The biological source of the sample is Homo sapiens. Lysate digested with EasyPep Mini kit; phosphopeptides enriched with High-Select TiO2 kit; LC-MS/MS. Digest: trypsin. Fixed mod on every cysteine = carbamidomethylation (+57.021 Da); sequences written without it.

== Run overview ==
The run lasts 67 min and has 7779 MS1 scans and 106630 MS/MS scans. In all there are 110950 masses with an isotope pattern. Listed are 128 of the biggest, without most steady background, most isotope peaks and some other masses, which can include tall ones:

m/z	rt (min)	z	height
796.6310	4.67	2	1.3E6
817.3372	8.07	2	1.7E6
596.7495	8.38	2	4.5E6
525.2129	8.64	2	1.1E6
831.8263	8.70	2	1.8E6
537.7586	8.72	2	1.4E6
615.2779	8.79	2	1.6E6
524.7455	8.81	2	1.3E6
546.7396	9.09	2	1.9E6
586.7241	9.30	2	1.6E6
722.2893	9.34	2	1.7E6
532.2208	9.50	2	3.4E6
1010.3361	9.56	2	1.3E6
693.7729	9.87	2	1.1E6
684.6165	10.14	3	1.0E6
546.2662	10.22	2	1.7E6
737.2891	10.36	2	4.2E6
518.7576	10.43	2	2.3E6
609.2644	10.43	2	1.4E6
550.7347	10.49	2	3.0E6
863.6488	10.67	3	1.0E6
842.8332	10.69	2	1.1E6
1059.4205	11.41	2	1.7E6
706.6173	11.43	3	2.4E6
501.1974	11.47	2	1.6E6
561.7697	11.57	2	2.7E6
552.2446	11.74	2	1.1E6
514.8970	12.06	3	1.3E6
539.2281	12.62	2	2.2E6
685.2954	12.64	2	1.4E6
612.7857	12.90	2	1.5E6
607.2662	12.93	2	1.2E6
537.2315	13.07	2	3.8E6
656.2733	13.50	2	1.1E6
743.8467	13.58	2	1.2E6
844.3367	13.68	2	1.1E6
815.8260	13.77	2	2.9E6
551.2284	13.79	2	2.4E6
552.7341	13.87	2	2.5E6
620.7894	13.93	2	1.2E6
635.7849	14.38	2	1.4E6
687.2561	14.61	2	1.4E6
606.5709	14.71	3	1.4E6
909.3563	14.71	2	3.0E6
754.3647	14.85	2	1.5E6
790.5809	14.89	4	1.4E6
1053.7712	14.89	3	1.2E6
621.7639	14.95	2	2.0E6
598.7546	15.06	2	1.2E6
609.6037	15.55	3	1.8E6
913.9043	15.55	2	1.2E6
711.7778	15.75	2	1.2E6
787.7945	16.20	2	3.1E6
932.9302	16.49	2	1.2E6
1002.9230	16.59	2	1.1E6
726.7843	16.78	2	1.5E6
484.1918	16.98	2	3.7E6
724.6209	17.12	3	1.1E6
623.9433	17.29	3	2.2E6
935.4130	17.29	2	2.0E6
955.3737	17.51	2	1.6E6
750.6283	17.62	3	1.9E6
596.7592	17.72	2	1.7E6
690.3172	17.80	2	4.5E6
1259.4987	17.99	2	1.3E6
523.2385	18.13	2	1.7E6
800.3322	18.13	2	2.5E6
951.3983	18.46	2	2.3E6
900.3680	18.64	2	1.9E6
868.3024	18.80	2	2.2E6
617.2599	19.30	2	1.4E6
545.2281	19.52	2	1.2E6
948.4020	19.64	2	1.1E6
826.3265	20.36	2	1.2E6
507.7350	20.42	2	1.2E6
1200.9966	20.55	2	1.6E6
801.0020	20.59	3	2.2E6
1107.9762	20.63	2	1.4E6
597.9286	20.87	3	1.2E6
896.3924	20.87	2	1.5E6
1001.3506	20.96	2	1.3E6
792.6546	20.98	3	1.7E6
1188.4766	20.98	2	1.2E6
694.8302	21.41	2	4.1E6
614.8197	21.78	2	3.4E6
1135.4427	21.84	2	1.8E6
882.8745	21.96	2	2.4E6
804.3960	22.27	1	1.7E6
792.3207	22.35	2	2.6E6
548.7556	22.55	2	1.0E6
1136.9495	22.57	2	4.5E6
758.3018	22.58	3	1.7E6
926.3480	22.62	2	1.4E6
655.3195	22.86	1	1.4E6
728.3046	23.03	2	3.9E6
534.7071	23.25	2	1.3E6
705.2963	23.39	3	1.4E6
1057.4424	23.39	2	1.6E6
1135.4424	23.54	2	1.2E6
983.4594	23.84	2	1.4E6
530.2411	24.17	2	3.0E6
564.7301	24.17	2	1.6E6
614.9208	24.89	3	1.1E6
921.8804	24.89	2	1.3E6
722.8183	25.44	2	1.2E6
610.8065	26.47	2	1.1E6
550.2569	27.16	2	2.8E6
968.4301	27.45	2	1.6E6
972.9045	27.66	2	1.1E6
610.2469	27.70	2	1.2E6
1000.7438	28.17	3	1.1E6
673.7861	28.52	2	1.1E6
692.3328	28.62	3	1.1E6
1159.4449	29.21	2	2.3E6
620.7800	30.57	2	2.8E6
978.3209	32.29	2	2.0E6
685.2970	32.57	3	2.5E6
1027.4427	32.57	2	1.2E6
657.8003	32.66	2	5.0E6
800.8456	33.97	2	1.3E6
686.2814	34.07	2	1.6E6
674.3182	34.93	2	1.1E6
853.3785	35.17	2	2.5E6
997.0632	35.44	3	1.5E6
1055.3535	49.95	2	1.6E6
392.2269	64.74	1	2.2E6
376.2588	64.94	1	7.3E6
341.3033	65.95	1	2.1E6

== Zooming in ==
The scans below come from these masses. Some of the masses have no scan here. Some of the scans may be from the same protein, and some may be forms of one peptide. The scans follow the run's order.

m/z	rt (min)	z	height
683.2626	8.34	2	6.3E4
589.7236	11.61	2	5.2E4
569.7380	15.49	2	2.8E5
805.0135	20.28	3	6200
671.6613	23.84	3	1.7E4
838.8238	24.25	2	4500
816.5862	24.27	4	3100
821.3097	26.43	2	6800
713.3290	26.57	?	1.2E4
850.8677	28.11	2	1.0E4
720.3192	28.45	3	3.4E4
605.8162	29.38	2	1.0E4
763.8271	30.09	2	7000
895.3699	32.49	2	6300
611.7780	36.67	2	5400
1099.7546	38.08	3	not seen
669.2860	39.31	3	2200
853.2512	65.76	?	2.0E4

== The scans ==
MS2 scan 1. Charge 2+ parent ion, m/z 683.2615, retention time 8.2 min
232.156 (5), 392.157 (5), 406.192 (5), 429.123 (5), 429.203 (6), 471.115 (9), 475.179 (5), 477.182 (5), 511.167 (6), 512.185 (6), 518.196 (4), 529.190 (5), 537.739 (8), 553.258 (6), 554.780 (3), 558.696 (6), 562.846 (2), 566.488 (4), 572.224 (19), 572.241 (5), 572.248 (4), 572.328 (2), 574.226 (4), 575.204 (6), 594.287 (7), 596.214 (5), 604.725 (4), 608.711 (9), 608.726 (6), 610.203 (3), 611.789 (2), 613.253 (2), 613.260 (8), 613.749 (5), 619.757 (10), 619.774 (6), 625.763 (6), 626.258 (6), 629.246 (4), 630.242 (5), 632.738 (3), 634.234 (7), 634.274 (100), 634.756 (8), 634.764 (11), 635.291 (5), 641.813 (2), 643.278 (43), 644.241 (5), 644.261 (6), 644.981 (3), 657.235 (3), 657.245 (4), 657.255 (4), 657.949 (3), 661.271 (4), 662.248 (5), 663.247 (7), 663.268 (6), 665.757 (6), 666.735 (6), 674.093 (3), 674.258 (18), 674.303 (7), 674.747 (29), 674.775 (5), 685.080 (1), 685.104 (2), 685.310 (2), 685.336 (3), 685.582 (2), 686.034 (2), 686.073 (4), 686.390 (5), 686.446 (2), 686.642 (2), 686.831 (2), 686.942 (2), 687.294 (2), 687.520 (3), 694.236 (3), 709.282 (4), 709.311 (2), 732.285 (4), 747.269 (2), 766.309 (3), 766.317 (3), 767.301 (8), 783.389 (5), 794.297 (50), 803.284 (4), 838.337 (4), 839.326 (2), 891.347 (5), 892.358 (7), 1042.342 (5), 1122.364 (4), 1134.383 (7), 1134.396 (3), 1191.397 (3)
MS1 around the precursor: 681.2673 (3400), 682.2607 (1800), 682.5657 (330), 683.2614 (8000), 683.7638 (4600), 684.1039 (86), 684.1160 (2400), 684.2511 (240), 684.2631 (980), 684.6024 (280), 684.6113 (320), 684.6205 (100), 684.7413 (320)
Sequences that fit:
1) GAY(+79.97)REHPY(+79.97)GR [0.99]
From: KH domain-containing, RNA-binding, signal transduction-associated protein 1 (KHDRBS1, Q07666)
Explained peaks: y3 = 475.179 | b4-NH3 = 511.167 | b8-H2O++ = 558.696 | y4 = 572.224 | b9++ = 596.214 | a5 = 629.246 | precursor-H3PO4++ = 634.274 | b5 = 657.235 | precursor-H2O++ = 674.258 | precursor-NH3++ = 674.747 | y5 = 709.282 | a6 = 766.309 | b6 = 794.297 | y6 = 838.337 | b7 = 891.347 | b8 = 1134.383 | b9 = 1191.397

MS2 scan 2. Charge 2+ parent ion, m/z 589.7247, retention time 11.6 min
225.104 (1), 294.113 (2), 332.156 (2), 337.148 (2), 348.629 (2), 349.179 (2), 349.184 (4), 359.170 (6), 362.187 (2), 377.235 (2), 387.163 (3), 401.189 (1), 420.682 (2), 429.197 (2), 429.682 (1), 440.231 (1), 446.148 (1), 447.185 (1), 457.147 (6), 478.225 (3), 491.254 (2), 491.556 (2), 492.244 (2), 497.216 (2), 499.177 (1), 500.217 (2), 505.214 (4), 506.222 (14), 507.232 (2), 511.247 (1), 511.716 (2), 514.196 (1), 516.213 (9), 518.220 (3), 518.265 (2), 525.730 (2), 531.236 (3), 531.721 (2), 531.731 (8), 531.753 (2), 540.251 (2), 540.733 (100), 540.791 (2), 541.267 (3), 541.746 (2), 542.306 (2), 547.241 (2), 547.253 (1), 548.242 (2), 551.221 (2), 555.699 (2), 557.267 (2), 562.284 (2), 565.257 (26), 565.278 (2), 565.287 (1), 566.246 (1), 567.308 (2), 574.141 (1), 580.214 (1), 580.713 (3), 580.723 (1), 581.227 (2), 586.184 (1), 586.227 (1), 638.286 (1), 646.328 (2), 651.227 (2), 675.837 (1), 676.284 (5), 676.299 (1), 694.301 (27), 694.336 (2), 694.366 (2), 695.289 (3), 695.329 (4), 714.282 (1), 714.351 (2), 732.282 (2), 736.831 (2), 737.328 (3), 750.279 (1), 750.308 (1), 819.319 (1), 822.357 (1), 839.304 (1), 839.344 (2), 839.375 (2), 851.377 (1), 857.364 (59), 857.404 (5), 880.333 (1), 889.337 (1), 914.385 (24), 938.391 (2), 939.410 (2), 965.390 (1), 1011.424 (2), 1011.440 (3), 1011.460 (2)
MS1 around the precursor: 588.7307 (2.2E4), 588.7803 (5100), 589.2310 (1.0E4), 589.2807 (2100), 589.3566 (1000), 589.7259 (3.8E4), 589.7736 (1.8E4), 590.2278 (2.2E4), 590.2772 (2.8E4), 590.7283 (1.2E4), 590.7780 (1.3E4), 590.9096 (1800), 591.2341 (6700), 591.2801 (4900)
Sequences that fit:
1) S(+79.97)PGYESESSR [0.99]
From: Zinc finger protein 768 (ZNF768, Q9H5H4)
Explained peaks: y3-NH3 = 332.156 | y3 = 349.184 | b4-H3PO4 = 387.163 | int PGYE = 447.185 | y4 = 478.225 | y9-H2O++ = 497.216 | y9++ = 506.222 | b5-H3PO4 = 516.213 | precursor-H3PO4++ = 540.733 | y5-H2O = 547.253 | y5 = 565.257 | precursor-H2O++ = 580.713 | y6-H2O = 676.284 | y6 = 694.301 | b7-H3PO4 = 732.282 | b8-H3PO4 = 819.319 | y7 = 857.364 | y8 = 914.385 | y9 = 1011.440

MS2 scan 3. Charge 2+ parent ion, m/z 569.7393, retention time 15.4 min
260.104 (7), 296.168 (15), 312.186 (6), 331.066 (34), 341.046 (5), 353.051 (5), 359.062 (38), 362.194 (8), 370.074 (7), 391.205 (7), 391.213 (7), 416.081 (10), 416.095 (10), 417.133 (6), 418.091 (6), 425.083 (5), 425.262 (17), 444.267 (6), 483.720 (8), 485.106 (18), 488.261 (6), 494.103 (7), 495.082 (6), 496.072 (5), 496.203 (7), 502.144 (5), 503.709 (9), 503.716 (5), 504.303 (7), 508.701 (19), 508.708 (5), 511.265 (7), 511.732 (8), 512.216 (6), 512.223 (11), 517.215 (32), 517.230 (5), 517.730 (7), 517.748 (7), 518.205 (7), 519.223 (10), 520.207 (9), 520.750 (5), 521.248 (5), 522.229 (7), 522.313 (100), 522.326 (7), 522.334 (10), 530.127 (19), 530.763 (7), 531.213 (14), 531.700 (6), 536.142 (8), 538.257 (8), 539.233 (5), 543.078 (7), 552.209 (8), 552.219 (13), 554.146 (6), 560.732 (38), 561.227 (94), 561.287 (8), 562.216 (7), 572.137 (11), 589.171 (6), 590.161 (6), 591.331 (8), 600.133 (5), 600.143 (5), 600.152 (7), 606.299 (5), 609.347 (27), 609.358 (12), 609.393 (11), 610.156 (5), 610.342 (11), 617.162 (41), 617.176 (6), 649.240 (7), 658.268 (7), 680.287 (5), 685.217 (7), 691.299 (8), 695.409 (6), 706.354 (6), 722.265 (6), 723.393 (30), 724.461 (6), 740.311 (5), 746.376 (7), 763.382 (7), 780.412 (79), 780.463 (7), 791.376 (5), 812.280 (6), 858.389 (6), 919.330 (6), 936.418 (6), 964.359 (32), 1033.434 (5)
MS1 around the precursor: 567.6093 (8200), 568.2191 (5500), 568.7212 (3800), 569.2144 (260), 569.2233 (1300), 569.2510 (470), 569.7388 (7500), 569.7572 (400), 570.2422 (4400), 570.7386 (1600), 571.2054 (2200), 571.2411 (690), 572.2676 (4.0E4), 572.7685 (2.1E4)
Sequences that fit:
1) DY(+79.97)GNSPLHR [0.99]
From: Polypyrimidine tract-binding protein 1 (PTBP1, P26599)
Explained peaks: y5-H2O++ = 296.168 | a2 = 331.066 | b2 = 359.062 | y6++ = 362.194 | b3 = 416.081 | y3 = 425.262 | y8-NH3++ = 503.709 | y4-H2O = 504.303 | y8++ = 512.223 | precursor-H3PO4++ = 520.750 | precursor-H3PO4++ isotope = 521.248 | y4 = 522.313 | b4 = 530.127 | precursor-H2O++ = 560.732 | precursor-NH3++ = 561.227 | y5-H2O = 591.331 | b5-NH3 = 600.133 | y5 = 609.347 | b5 = 617.162 | y6-NH3 = 706.354 | y6 = 723.393 | y7-NH3 = 763.382 | y7 = 780.412 | b8 = 964.359

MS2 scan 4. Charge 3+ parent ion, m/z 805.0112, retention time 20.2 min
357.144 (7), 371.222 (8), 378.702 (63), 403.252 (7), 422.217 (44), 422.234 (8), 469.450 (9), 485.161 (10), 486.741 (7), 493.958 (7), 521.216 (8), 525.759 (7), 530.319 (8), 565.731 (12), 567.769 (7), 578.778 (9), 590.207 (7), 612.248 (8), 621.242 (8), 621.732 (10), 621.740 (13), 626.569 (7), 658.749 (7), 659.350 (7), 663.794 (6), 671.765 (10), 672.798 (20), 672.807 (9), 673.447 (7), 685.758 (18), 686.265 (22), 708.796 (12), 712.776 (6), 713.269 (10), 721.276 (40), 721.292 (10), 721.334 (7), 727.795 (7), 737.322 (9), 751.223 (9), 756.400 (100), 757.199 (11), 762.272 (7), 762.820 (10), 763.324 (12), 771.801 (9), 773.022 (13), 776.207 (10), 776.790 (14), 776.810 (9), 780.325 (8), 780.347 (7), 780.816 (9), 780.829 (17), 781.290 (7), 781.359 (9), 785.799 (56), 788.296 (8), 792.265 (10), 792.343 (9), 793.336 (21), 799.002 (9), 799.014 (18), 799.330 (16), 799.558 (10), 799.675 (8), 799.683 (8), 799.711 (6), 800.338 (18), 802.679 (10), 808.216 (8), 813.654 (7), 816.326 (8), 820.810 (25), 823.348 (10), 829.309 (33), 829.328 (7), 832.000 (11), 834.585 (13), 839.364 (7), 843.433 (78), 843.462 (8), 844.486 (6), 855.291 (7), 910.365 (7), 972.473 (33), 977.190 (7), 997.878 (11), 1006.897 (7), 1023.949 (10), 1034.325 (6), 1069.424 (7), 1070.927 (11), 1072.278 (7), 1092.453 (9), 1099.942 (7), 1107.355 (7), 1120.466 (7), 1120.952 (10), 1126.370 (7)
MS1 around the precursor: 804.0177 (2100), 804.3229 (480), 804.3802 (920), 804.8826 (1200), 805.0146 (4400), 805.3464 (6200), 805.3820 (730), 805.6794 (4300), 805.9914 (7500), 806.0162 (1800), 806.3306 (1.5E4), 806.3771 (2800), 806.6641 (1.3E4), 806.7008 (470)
Sequences that fit:
1) TLRESDS(+79.97)AEGDEAESPEQQVR [0.35]
2) T(+79.97)LRESDSAEGDEAESPEQQVR [0.30]
3) TLRES(+79.97)DSAEGDEAESPEQQVR [0.25]
Too few site-determining ions to place the modification firmly.
From: DENN domain-containing protein 1A (DENND1A, Q8TEH3)
Explained peaks, assuming the first: y6++ = 378.702 | y7++ = 422.217 | y8++ = 486.741 | b11++ = 621.242 | y5 = 659.350 | y12-H2O++ = 663.794 | y12++ = 672.807 | b12++ = 685.758 | b12++ isotope = 686.265 | b13-NH3++ = 712.776 | b13++ = 721.276 | y13++ = 737.322 | y6 = 756.400 | b14-H2O++ = 776.790 | b15-H3PO4++ = 780.325 | b14++ = 785.799 | precursor-H2O+++ = 799.002 | precursor-NH3+++ = 799.330 | b15-NH3++ = 820.810 | b15++ = 829.309 | y7 = 843.433 | y8 = 972.473 | b18-NH3++ = 997.878 | b9 = 1069.424 | y19++ = 1099.942

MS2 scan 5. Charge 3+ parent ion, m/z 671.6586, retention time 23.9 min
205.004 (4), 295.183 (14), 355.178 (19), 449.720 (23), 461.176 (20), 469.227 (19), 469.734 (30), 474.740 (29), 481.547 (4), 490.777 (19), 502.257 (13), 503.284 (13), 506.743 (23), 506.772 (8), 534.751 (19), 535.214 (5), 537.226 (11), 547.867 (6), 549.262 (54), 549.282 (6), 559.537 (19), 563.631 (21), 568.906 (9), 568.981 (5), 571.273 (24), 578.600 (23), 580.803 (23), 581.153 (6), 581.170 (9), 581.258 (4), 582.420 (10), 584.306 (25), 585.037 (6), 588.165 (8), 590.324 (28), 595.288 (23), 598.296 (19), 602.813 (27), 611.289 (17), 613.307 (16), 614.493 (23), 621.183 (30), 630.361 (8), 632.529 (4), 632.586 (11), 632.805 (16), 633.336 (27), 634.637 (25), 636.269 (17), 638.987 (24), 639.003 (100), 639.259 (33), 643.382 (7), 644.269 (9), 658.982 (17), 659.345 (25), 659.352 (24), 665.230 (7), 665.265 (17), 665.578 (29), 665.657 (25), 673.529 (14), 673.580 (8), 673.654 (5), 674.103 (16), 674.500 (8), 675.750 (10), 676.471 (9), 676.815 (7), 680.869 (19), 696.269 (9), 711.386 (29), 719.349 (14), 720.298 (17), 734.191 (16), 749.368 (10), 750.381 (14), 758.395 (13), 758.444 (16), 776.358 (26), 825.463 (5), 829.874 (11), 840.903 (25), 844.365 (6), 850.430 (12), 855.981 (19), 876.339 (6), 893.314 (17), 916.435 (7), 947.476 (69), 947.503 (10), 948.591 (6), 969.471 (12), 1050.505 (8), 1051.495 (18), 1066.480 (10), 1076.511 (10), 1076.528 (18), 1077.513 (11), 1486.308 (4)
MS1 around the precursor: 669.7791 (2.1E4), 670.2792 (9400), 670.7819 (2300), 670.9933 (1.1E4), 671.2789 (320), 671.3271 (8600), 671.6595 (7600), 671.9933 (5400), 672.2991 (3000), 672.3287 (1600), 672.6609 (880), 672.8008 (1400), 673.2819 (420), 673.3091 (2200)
Sequences that fit:
1) LS(+79.97)RGDSLKEPTSIAESSR [0.50]
2) LSRGDS(+79.97)LKEPTSIAESSR [0.40]
Too few site-determining ions to place the modification firmly.
From: Palmitoyltransferase ZDHHC5 (ZDHHC5, Q9C0B5)
Explained peaks, assuming the first: b8++ = 469.227 | y5 = 549.262 | b6-H3PO4 = 598.296 | y11++ = 602.813 | b11++ = 632.805 | precursor-H3PO4+++ = 639.003 | y12++ = 659.352 | precursor-H2O+++ = 665.657 | b6 = 696.269 | b7-H3PO4 = 711.386 | y7 = 749.368 | y8 = 850.430 | y9 = 947.476 | b9 = 1066.480 | y10 = 1076.528

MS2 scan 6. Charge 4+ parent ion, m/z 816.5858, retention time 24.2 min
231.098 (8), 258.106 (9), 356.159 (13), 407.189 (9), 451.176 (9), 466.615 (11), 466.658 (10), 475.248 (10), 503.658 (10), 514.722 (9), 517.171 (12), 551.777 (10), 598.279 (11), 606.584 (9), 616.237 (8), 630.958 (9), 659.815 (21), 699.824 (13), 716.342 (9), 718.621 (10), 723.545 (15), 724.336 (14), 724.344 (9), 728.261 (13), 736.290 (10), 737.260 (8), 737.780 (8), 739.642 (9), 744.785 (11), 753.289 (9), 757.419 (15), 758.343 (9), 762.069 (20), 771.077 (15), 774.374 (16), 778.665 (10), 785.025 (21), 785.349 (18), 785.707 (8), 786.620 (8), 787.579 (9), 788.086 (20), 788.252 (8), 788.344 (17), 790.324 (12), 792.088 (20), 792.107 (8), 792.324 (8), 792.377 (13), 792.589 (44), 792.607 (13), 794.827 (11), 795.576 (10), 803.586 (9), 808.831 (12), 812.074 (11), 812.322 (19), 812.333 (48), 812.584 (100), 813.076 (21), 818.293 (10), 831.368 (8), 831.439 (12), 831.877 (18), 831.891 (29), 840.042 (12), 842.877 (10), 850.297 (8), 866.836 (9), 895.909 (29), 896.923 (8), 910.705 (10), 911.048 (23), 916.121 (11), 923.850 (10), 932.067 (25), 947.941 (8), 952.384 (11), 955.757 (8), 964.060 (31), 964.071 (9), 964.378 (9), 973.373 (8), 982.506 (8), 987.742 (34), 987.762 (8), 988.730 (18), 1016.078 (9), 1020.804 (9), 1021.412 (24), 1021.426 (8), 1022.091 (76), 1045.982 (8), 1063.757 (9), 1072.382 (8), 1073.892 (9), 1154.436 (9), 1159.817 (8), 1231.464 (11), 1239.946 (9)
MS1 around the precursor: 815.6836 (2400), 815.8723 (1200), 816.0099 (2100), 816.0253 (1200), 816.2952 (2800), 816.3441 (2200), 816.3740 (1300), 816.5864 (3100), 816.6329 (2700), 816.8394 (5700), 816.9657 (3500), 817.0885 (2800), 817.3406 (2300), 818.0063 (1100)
Sequences that fit:
1) S(+79.97)NTACDGDKESEVEDVETDSGNSPEDLRK [0.55]
2) SNTACDGDKES(+79.97)EVEDVETDSGNSPEDLRK [0.20]
3) SNT(+79.97)ACDGDKESEVEDVETDSGNSPEDLRK [0.10]
Too few site-determining ions to place the modification firmly.
From: Mesoderm induction early response protein 3 (MIER3, Q7Z3K6)
Explained peaks, assuming the first: b4-H3PO4 = 356.159 | y10++ = 551.777 | y12++ = 659.815 | y13++ = 724.336 | b13-H2O++ = 728.261 | b13++ = 737.260 | y6 = 757.419 | precursor-H3PO4++++ = 792.088 | precursor-H2O++++ = 812.074 | precursor-H2O++++ isotope = 812.322 | precursor-NH3++++ = 812.333 | precursor-NH3++++ isotope = 812.584 | b15-H2O++ = 850.297 | y16++ = 895.909 | b19-H2O++ = 1072.382

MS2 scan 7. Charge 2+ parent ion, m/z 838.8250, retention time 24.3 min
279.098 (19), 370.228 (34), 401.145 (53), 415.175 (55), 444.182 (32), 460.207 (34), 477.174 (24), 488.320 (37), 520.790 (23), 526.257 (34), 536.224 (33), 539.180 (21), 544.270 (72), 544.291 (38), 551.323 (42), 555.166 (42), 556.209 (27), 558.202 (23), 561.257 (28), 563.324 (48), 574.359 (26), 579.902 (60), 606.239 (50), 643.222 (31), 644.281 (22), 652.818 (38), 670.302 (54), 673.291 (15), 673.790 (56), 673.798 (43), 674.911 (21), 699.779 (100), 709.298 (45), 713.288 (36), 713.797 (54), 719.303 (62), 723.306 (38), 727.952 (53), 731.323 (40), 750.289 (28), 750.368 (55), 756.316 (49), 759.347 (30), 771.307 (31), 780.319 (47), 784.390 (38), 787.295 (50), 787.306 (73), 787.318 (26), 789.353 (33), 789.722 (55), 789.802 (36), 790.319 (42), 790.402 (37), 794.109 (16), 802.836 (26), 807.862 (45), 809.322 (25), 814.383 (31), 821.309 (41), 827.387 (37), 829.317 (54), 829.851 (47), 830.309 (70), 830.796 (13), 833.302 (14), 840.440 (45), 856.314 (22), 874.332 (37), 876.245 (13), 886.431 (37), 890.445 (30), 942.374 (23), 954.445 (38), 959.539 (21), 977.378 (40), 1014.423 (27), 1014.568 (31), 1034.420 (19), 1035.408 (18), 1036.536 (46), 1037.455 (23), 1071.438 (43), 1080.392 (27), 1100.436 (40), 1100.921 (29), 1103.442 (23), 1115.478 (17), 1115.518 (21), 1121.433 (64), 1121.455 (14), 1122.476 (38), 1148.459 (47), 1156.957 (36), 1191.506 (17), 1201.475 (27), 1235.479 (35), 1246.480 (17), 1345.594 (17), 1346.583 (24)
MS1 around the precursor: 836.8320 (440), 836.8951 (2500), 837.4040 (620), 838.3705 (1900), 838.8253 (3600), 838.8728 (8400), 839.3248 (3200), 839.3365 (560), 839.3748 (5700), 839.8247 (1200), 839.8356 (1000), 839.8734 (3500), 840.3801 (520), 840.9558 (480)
Sequences that fit:
1) YDYNSGEELESY(+79.97)K [0.85]
2) YDYNSGEELES(+79.97)YK [0.10]
Too few site-determining ions to place the modification firmly.
From: Serine-threonine kinase receptor-associated protein (STRAP, Q9Y3F4)
Explained peaks, assuming the first: b2 = 279.098 | y3 = 477.174 | b4-NH3 = 539.180 | b4 = 556.209 | y11++ = 699.779 | y5 = 719.303 | precursor-NH3++ = 830.309 | y7 = 977.378 | y8 = 1034.420 | b9 = 1071.438 | y9-H2O = 1103.442 | y9 = 1121.433 | y10 = 1235.479

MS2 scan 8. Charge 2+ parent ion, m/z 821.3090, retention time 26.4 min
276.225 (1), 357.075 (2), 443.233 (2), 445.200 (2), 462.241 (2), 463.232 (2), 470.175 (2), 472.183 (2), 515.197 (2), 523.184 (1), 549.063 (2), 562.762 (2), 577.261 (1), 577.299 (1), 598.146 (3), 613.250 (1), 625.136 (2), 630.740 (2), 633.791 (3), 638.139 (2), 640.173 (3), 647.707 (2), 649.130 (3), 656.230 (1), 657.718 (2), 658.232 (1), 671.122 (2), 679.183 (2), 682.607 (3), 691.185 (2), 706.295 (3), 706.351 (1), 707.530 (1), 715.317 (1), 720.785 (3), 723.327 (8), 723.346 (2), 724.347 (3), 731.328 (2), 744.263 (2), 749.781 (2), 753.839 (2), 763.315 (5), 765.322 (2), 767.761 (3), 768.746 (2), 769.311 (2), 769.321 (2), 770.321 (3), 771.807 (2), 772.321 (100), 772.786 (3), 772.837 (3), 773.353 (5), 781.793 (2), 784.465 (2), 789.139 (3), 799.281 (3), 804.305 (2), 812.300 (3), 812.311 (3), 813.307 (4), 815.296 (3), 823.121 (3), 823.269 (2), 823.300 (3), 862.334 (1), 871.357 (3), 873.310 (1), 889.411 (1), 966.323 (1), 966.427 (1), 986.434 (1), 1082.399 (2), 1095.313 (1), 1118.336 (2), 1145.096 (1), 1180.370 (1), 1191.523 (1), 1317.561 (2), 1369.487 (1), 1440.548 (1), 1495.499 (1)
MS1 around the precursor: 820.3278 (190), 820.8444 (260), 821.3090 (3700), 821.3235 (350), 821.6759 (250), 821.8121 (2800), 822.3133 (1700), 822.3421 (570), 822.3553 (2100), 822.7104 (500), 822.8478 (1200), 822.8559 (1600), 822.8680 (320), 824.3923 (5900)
Sequences that fit:
1) KGS(+79.97)STDIS(+79.97)EDWEK [0.65]
2) KGSS(+79.97)TDIS(+79.97)EDWEK [0.15]
3) KGSST(+79.97)DIS(+79.97)EDWEK [0.15]
Too few site-determining ions to place the modification firmly.
From: BSD domain-containing protein 1 (BSDC1, Q9NW68)
Explained peaks, assuming the first: b5-H3PO4 = 443.233 | y3-NH3 = 445.200 | y3 = 462.241 | b5-H2O = 523.184 | y4 = 577.261 | b6 = 656.230 | y5 = 706.295 | b7 = 769.311 | precursor-H3PO4++ = 772.321 | precursor-H2O++ = 812.300 | y6 = 873.310 | b10-H3PO4 = 1082.399 | b10 = 1180.370 | y10-H3PO4 = 1191.523 | b12 = 1495.499

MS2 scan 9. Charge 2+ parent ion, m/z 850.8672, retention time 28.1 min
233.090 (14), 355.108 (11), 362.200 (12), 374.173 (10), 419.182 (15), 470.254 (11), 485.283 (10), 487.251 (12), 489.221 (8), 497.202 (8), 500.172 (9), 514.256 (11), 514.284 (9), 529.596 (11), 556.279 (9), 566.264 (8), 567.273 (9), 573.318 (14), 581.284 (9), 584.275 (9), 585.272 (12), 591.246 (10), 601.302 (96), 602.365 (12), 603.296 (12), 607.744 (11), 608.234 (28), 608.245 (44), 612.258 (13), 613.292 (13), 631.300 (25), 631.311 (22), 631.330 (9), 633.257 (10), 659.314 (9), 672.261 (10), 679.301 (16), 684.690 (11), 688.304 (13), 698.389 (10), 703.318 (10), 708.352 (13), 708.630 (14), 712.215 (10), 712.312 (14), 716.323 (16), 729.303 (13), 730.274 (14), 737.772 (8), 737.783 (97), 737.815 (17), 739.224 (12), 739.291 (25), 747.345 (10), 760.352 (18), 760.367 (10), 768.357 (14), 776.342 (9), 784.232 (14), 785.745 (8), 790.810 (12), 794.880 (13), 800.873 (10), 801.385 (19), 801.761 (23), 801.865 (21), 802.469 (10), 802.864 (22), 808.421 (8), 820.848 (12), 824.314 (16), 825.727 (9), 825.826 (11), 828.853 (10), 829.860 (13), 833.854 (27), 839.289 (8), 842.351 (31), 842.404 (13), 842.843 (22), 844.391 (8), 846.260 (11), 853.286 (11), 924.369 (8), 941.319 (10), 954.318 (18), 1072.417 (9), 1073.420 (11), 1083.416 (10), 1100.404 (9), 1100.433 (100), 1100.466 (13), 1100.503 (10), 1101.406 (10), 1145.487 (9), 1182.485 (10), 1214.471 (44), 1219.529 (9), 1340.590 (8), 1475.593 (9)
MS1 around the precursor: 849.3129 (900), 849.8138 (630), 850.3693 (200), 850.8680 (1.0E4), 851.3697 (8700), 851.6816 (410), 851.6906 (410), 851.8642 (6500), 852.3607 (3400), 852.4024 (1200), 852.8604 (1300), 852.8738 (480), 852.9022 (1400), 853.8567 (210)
Sequences that fit:
1) LLMENPY(+79.97)EGPDSQK [0.99]
From: Sister chromatid cohesion protein DCC1 (DSCC1, Q9BVC3)
Explained peaks: y3 = 362.200 | int LME = 374.173 | b4 = 487.251 | y5-H2O = 556.279 | b5-NH3 = 584.275 | b5 = 601.302 | y10++ = 607.744 | y6-H2O = 613.292 | y6 = 631.300 | y11++ = 672.261 | y12++ = 737.783 | y7 = 760.352 | precursor-H3PO4++ = 801.865 | precursor-NH3++ = 842.351 | b7-NH3 = 924.369 | y9-NH3 = 1083.416 | y9 = 1100.433 | y10 = 1214.471

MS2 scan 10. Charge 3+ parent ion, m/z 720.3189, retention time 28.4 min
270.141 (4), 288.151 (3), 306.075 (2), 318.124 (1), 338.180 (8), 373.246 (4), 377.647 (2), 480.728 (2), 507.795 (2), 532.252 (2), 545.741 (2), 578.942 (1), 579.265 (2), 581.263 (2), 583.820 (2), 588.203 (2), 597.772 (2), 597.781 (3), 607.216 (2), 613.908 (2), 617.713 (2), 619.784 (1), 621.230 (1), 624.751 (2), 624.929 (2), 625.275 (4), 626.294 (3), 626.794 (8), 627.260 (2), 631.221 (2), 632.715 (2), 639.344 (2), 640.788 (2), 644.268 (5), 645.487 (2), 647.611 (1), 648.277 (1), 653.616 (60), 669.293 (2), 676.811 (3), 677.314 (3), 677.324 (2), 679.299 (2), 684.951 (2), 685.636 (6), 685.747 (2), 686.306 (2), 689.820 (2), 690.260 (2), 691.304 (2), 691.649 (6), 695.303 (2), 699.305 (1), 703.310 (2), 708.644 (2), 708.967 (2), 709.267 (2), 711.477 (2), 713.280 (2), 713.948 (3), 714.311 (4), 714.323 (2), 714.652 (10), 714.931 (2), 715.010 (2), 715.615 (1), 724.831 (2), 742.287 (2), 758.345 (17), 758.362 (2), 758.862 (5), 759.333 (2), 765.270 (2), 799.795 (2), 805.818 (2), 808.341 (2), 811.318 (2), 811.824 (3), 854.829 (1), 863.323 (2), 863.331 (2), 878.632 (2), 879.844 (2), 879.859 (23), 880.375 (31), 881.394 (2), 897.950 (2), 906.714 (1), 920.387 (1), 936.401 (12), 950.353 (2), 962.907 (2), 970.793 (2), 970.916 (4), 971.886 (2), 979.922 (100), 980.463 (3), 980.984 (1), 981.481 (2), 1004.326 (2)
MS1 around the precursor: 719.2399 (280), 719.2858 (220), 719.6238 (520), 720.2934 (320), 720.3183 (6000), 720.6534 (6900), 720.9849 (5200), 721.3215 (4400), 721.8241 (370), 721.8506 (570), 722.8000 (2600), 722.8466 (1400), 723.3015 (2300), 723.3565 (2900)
Sequences that fit: no confident match

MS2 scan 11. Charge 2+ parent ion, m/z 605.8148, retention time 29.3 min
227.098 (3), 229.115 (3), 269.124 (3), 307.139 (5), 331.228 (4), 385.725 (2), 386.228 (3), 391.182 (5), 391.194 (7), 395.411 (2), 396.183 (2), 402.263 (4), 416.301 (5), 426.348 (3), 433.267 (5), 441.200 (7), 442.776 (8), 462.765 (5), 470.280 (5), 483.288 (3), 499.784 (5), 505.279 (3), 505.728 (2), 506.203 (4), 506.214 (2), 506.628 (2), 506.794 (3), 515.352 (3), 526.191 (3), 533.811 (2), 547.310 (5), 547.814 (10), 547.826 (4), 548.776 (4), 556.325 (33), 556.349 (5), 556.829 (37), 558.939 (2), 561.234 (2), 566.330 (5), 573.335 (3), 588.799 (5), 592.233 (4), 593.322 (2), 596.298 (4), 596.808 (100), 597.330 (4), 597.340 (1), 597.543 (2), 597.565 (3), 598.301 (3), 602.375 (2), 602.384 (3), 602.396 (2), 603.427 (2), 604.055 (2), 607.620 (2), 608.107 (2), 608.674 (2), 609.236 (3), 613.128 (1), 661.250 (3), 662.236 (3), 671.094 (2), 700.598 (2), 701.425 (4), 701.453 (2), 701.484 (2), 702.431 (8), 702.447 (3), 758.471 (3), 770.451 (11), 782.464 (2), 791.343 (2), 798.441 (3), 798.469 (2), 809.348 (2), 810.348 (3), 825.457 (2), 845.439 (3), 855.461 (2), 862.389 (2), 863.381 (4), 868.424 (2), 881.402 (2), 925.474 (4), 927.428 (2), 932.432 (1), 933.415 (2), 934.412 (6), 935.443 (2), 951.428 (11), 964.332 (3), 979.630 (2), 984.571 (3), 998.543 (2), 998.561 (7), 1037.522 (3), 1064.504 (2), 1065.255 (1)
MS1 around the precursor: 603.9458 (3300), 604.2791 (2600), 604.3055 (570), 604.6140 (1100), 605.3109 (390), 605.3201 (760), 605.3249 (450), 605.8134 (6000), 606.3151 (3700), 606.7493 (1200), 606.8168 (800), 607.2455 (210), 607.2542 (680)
Sequences that fit:
1) ERS(+79.97)GVSLAALK [0.99]
From: Histone H1.4 (H1-4, P10412) (or a close relative)
Explained peaks: b2-NH3 = 269.124 | y3 = 331.228 | y4 = 402.263 | y5 = 515.352 | precursor-H3PO4++ = 556.829 | precursor-H2O++ = 596.808 | b6-H3PO4 = 598.301 | y6 = 602.384 | b5 = 609.236 | y7 = 701.453 | y8 = 758.471 | b7-H2O = 791.343 | b7 = 809.348 | b8-H2O = 862.389 | y9 = 925.474 | b9-H2O = 933.415 | b9-NH3 = 934.412 | b9 = 951.428 | b10 = 1064.504

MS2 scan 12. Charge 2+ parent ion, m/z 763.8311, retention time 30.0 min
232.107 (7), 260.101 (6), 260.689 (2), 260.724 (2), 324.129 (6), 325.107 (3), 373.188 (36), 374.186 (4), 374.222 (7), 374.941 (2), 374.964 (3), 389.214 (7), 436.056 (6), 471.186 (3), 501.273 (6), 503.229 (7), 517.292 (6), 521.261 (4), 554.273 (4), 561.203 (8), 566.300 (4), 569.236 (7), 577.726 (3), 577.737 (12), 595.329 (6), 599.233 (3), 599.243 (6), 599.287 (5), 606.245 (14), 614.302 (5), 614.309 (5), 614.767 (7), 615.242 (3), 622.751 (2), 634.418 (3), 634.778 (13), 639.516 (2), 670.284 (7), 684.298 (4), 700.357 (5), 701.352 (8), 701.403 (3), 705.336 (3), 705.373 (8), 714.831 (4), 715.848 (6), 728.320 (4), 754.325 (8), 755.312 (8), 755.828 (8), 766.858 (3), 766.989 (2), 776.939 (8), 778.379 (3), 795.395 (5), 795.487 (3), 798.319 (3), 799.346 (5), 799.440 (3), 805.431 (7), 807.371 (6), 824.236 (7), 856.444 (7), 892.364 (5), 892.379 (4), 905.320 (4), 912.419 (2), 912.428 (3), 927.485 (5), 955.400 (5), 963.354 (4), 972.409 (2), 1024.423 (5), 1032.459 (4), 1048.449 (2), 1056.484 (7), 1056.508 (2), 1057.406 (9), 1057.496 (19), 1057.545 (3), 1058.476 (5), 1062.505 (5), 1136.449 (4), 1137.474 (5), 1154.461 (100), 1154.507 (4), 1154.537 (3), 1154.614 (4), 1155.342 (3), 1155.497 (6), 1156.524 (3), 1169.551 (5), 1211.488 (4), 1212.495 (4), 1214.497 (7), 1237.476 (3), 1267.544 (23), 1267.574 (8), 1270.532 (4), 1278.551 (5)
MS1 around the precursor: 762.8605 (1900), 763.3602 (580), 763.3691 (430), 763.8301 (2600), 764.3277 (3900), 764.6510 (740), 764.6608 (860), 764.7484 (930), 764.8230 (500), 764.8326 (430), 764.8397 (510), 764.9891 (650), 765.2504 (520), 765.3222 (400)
Sequences that fit:
1) CVLPEEDS(+79.97)GELAK [0.99]
From: Serine-threonine kinase receptor-associated protein (STRAP, Q9Y3F4)
Explained peaks: a2 = 232.107 | b3 = 373.188 | y5 = 517.292 | y10++ = 577.737 | b5 = 599.287 | y6 = 684.298 | y7-H3PO4 = 701.352 | precursor-H3PO4++ = 714.831 | b6 = 728.320 | precursor-NH3++ = 755.312 | y10-H3PO4 = 1056.484 | y9 = 1057.406 | y10-H2O = 1136.449 | y10 = 1154.461 | y11-H3PO4 = 1169.551 | y11 = 1267.544

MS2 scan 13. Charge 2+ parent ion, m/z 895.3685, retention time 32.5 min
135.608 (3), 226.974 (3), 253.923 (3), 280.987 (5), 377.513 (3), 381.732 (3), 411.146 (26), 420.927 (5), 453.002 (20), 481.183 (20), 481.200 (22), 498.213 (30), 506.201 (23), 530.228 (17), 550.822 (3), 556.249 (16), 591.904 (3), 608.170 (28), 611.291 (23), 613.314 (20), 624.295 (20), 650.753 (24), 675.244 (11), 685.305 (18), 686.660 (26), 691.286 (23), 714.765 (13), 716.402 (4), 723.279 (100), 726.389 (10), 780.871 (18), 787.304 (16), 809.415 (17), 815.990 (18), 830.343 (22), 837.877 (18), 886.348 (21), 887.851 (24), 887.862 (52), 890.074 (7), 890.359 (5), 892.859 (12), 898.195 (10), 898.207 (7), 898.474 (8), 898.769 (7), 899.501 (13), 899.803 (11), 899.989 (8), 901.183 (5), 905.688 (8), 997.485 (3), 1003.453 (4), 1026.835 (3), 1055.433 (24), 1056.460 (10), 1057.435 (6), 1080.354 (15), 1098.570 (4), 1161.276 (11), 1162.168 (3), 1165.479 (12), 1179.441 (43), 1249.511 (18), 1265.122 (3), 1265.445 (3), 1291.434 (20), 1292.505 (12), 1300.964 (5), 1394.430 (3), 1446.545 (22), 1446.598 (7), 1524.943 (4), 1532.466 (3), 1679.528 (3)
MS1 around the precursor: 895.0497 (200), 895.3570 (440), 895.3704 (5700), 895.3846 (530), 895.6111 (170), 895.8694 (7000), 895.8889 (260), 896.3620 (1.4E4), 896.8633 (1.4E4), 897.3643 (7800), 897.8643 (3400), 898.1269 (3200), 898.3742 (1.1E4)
Sequences that fit: unknown

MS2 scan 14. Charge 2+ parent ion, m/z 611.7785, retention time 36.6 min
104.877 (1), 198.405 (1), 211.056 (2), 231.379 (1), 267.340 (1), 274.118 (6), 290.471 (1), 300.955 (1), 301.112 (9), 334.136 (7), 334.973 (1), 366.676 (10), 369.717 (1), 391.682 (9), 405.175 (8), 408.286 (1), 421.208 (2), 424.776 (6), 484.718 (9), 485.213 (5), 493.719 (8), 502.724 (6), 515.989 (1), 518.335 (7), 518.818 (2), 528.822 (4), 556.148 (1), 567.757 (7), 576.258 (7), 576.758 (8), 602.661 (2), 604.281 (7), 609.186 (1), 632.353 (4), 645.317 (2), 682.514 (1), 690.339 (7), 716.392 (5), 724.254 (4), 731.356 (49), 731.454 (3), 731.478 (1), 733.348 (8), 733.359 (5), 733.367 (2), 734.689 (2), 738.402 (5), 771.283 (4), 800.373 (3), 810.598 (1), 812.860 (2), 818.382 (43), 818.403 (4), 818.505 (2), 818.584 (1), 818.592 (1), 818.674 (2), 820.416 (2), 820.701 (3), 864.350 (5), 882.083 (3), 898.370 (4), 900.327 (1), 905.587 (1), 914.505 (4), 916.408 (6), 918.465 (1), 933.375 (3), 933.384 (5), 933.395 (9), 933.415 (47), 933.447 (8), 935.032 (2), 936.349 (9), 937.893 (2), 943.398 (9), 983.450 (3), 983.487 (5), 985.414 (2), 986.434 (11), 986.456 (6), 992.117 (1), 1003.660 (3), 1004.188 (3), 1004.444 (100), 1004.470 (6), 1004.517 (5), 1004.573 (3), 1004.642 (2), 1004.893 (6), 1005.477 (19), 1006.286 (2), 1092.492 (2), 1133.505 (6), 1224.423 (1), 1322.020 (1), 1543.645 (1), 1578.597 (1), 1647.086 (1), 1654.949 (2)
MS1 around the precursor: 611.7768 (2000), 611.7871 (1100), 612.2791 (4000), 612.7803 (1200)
Sequences that fit:
1) AFADSSY(+79.97)LLR [0.95]
From: Zinc finger protein 768 (ZNF768, Q9H5H4)
Explained peaks: b4 = 405.175 | y8-H2O++ = 493.719 | y8++ = 502.724 | y9-NH3++ = 567.757 | y9++ = 576.258 | y9++ isotope = 576.758 | y5 = 731.356 | y6-H2O = 800.373 | y6 = 818.382 | y7 = 933.415 | y8-H2O = 986.434 | y8 = 1004.444 | y9-H2O = 1133.505

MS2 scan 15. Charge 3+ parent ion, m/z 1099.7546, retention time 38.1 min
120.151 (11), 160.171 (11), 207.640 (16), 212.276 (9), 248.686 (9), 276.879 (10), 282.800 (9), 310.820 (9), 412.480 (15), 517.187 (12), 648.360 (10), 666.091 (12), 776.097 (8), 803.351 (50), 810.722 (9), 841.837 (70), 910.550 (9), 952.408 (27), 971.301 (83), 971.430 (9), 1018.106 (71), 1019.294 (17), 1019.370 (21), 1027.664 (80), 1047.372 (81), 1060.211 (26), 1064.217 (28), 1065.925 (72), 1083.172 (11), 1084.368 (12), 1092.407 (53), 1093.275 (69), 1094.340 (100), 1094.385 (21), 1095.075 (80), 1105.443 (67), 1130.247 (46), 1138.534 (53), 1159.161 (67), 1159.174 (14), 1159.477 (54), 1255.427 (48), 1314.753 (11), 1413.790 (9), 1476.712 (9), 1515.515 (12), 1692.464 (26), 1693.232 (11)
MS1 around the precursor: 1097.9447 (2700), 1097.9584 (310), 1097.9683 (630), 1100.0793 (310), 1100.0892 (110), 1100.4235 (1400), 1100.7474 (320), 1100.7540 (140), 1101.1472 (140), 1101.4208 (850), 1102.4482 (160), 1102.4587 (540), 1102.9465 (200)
Sequences that fit: unidentified

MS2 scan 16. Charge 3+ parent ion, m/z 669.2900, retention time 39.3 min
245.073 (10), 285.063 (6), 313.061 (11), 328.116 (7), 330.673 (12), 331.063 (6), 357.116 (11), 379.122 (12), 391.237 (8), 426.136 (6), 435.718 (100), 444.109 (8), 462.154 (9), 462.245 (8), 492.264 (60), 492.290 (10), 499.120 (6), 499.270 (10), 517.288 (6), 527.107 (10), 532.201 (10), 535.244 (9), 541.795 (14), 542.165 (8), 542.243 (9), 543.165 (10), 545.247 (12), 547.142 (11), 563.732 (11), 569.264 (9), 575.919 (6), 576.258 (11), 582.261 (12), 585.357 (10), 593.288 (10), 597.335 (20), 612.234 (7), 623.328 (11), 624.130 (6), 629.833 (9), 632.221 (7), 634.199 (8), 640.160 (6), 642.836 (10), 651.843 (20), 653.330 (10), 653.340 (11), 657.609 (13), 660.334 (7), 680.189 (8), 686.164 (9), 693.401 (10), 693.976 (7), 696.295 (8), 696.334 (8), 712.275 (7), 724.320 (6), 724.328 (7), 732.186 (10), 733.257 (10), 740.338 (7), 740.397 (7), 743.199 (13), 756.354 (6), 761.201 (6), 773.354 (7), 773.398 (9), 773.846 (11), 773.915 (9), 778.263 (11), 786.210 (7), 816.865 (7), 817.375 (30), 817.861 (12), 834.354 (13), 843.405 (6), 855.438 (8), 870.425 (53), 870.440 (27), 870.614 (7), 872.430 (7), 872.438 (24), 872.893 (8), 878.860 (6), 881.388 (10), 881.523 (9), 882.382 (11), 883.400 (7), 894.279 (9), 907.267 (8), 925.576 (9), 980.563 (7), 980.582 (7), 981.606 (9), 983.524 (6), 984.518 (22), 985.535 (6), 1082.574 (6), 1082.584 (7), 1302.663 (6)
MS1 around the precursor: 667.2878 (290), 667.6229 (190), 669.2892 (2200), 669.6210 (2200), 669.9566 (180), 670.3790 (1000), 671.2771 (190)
Sequences that fit:
1) EDESY(+79.97)GYVLPNHMMLK [0.95]
From: Exosome complex component 10 (EXOSC10, Q01780)
Explained peaks: b2 = 245.073 | y3 = 391.237 | y7++ = 435.718 | int LPNH = 462.245 | y8++ = 492.264 | y9++ = 541.795 | y10++ = 623.328 | y11++ = 651.843 | b5-H2O = 686.164 | int PNHMML = 724.328 | b6-H2O = 743.199 | y6-NH3 = 756.354 | b6 = 761.201 | y12++ = 773.354 | y13++ = 816.865 | y7 = 870.425 | y14++ = 881.388 | y8 = 983.524 | y9 = 1082.584 | y11 = 1302.663

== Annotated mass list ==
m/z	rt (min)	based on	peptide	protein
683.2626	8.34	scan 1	GAY(+79.97)REHPY(+79.97)GR	KHDRBS1
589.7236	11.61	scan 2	S(+79.97)PGYESESSR	ZNF768
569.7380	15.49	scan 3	DY(+79.97)GNSPLHR	PTBP1
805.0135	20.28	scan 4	TLRESDS(+79.97)AEGDEAESPEQQVR (site uncertain)	DENND1A
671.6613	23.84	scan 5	LS(+79.97)RGDSLKEPTSIAESSR (site uncertain)	ZDHHC5
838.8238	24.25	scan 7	YDYNSGEELESY(+79.97)K (site uncertain)	STRAP
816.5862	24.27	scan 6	S(+79.97)NTACDGDKESEVEDVETDSGNSPEDLRK (site uncertain)	MIER3
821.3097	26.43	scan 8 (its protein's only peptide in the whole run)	KGS(+79.97)STDIS(+79.97)EDWEK (site uncertain)	BSDC1 (rests on one peptide)
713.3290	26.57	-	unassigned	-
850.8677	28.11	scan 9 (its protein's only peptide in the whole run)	LLMENPY(+79.97)EGPDSQK	DSCC1 (rests on one peptide)
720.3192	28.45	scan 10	unassigned	-
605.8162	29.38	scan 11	ERS(+79.97)GVSLAALK	H1-4 (or a close relative)
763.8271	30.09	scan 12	CVLPEEDS(+79.97)GELAK	STRAP
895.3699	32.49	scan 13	unassigned	-
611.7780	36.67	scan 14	AFADSSY(+79.97)LLR	ZNF768
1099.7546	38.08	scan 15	unassigned	-
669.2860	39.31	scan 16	EDESY(+79.97)GYVLPNHMMLK	EXOSC10
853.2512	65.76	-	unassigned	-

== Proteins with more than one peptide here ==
- Scans 2 and 14: 2 peptides of Zinc finger protein 768 (ZNF768, Q9H5H4). These scans cover residues 139-148 and 325-334 of its 540 residues.
- Scans 7 and 12: 2 peptides of Serine-threonine kinase receptor-associated protein (STRAP, Q9Y3F4). These scans cover residues 250-262 and 305-317 of its 350 residues.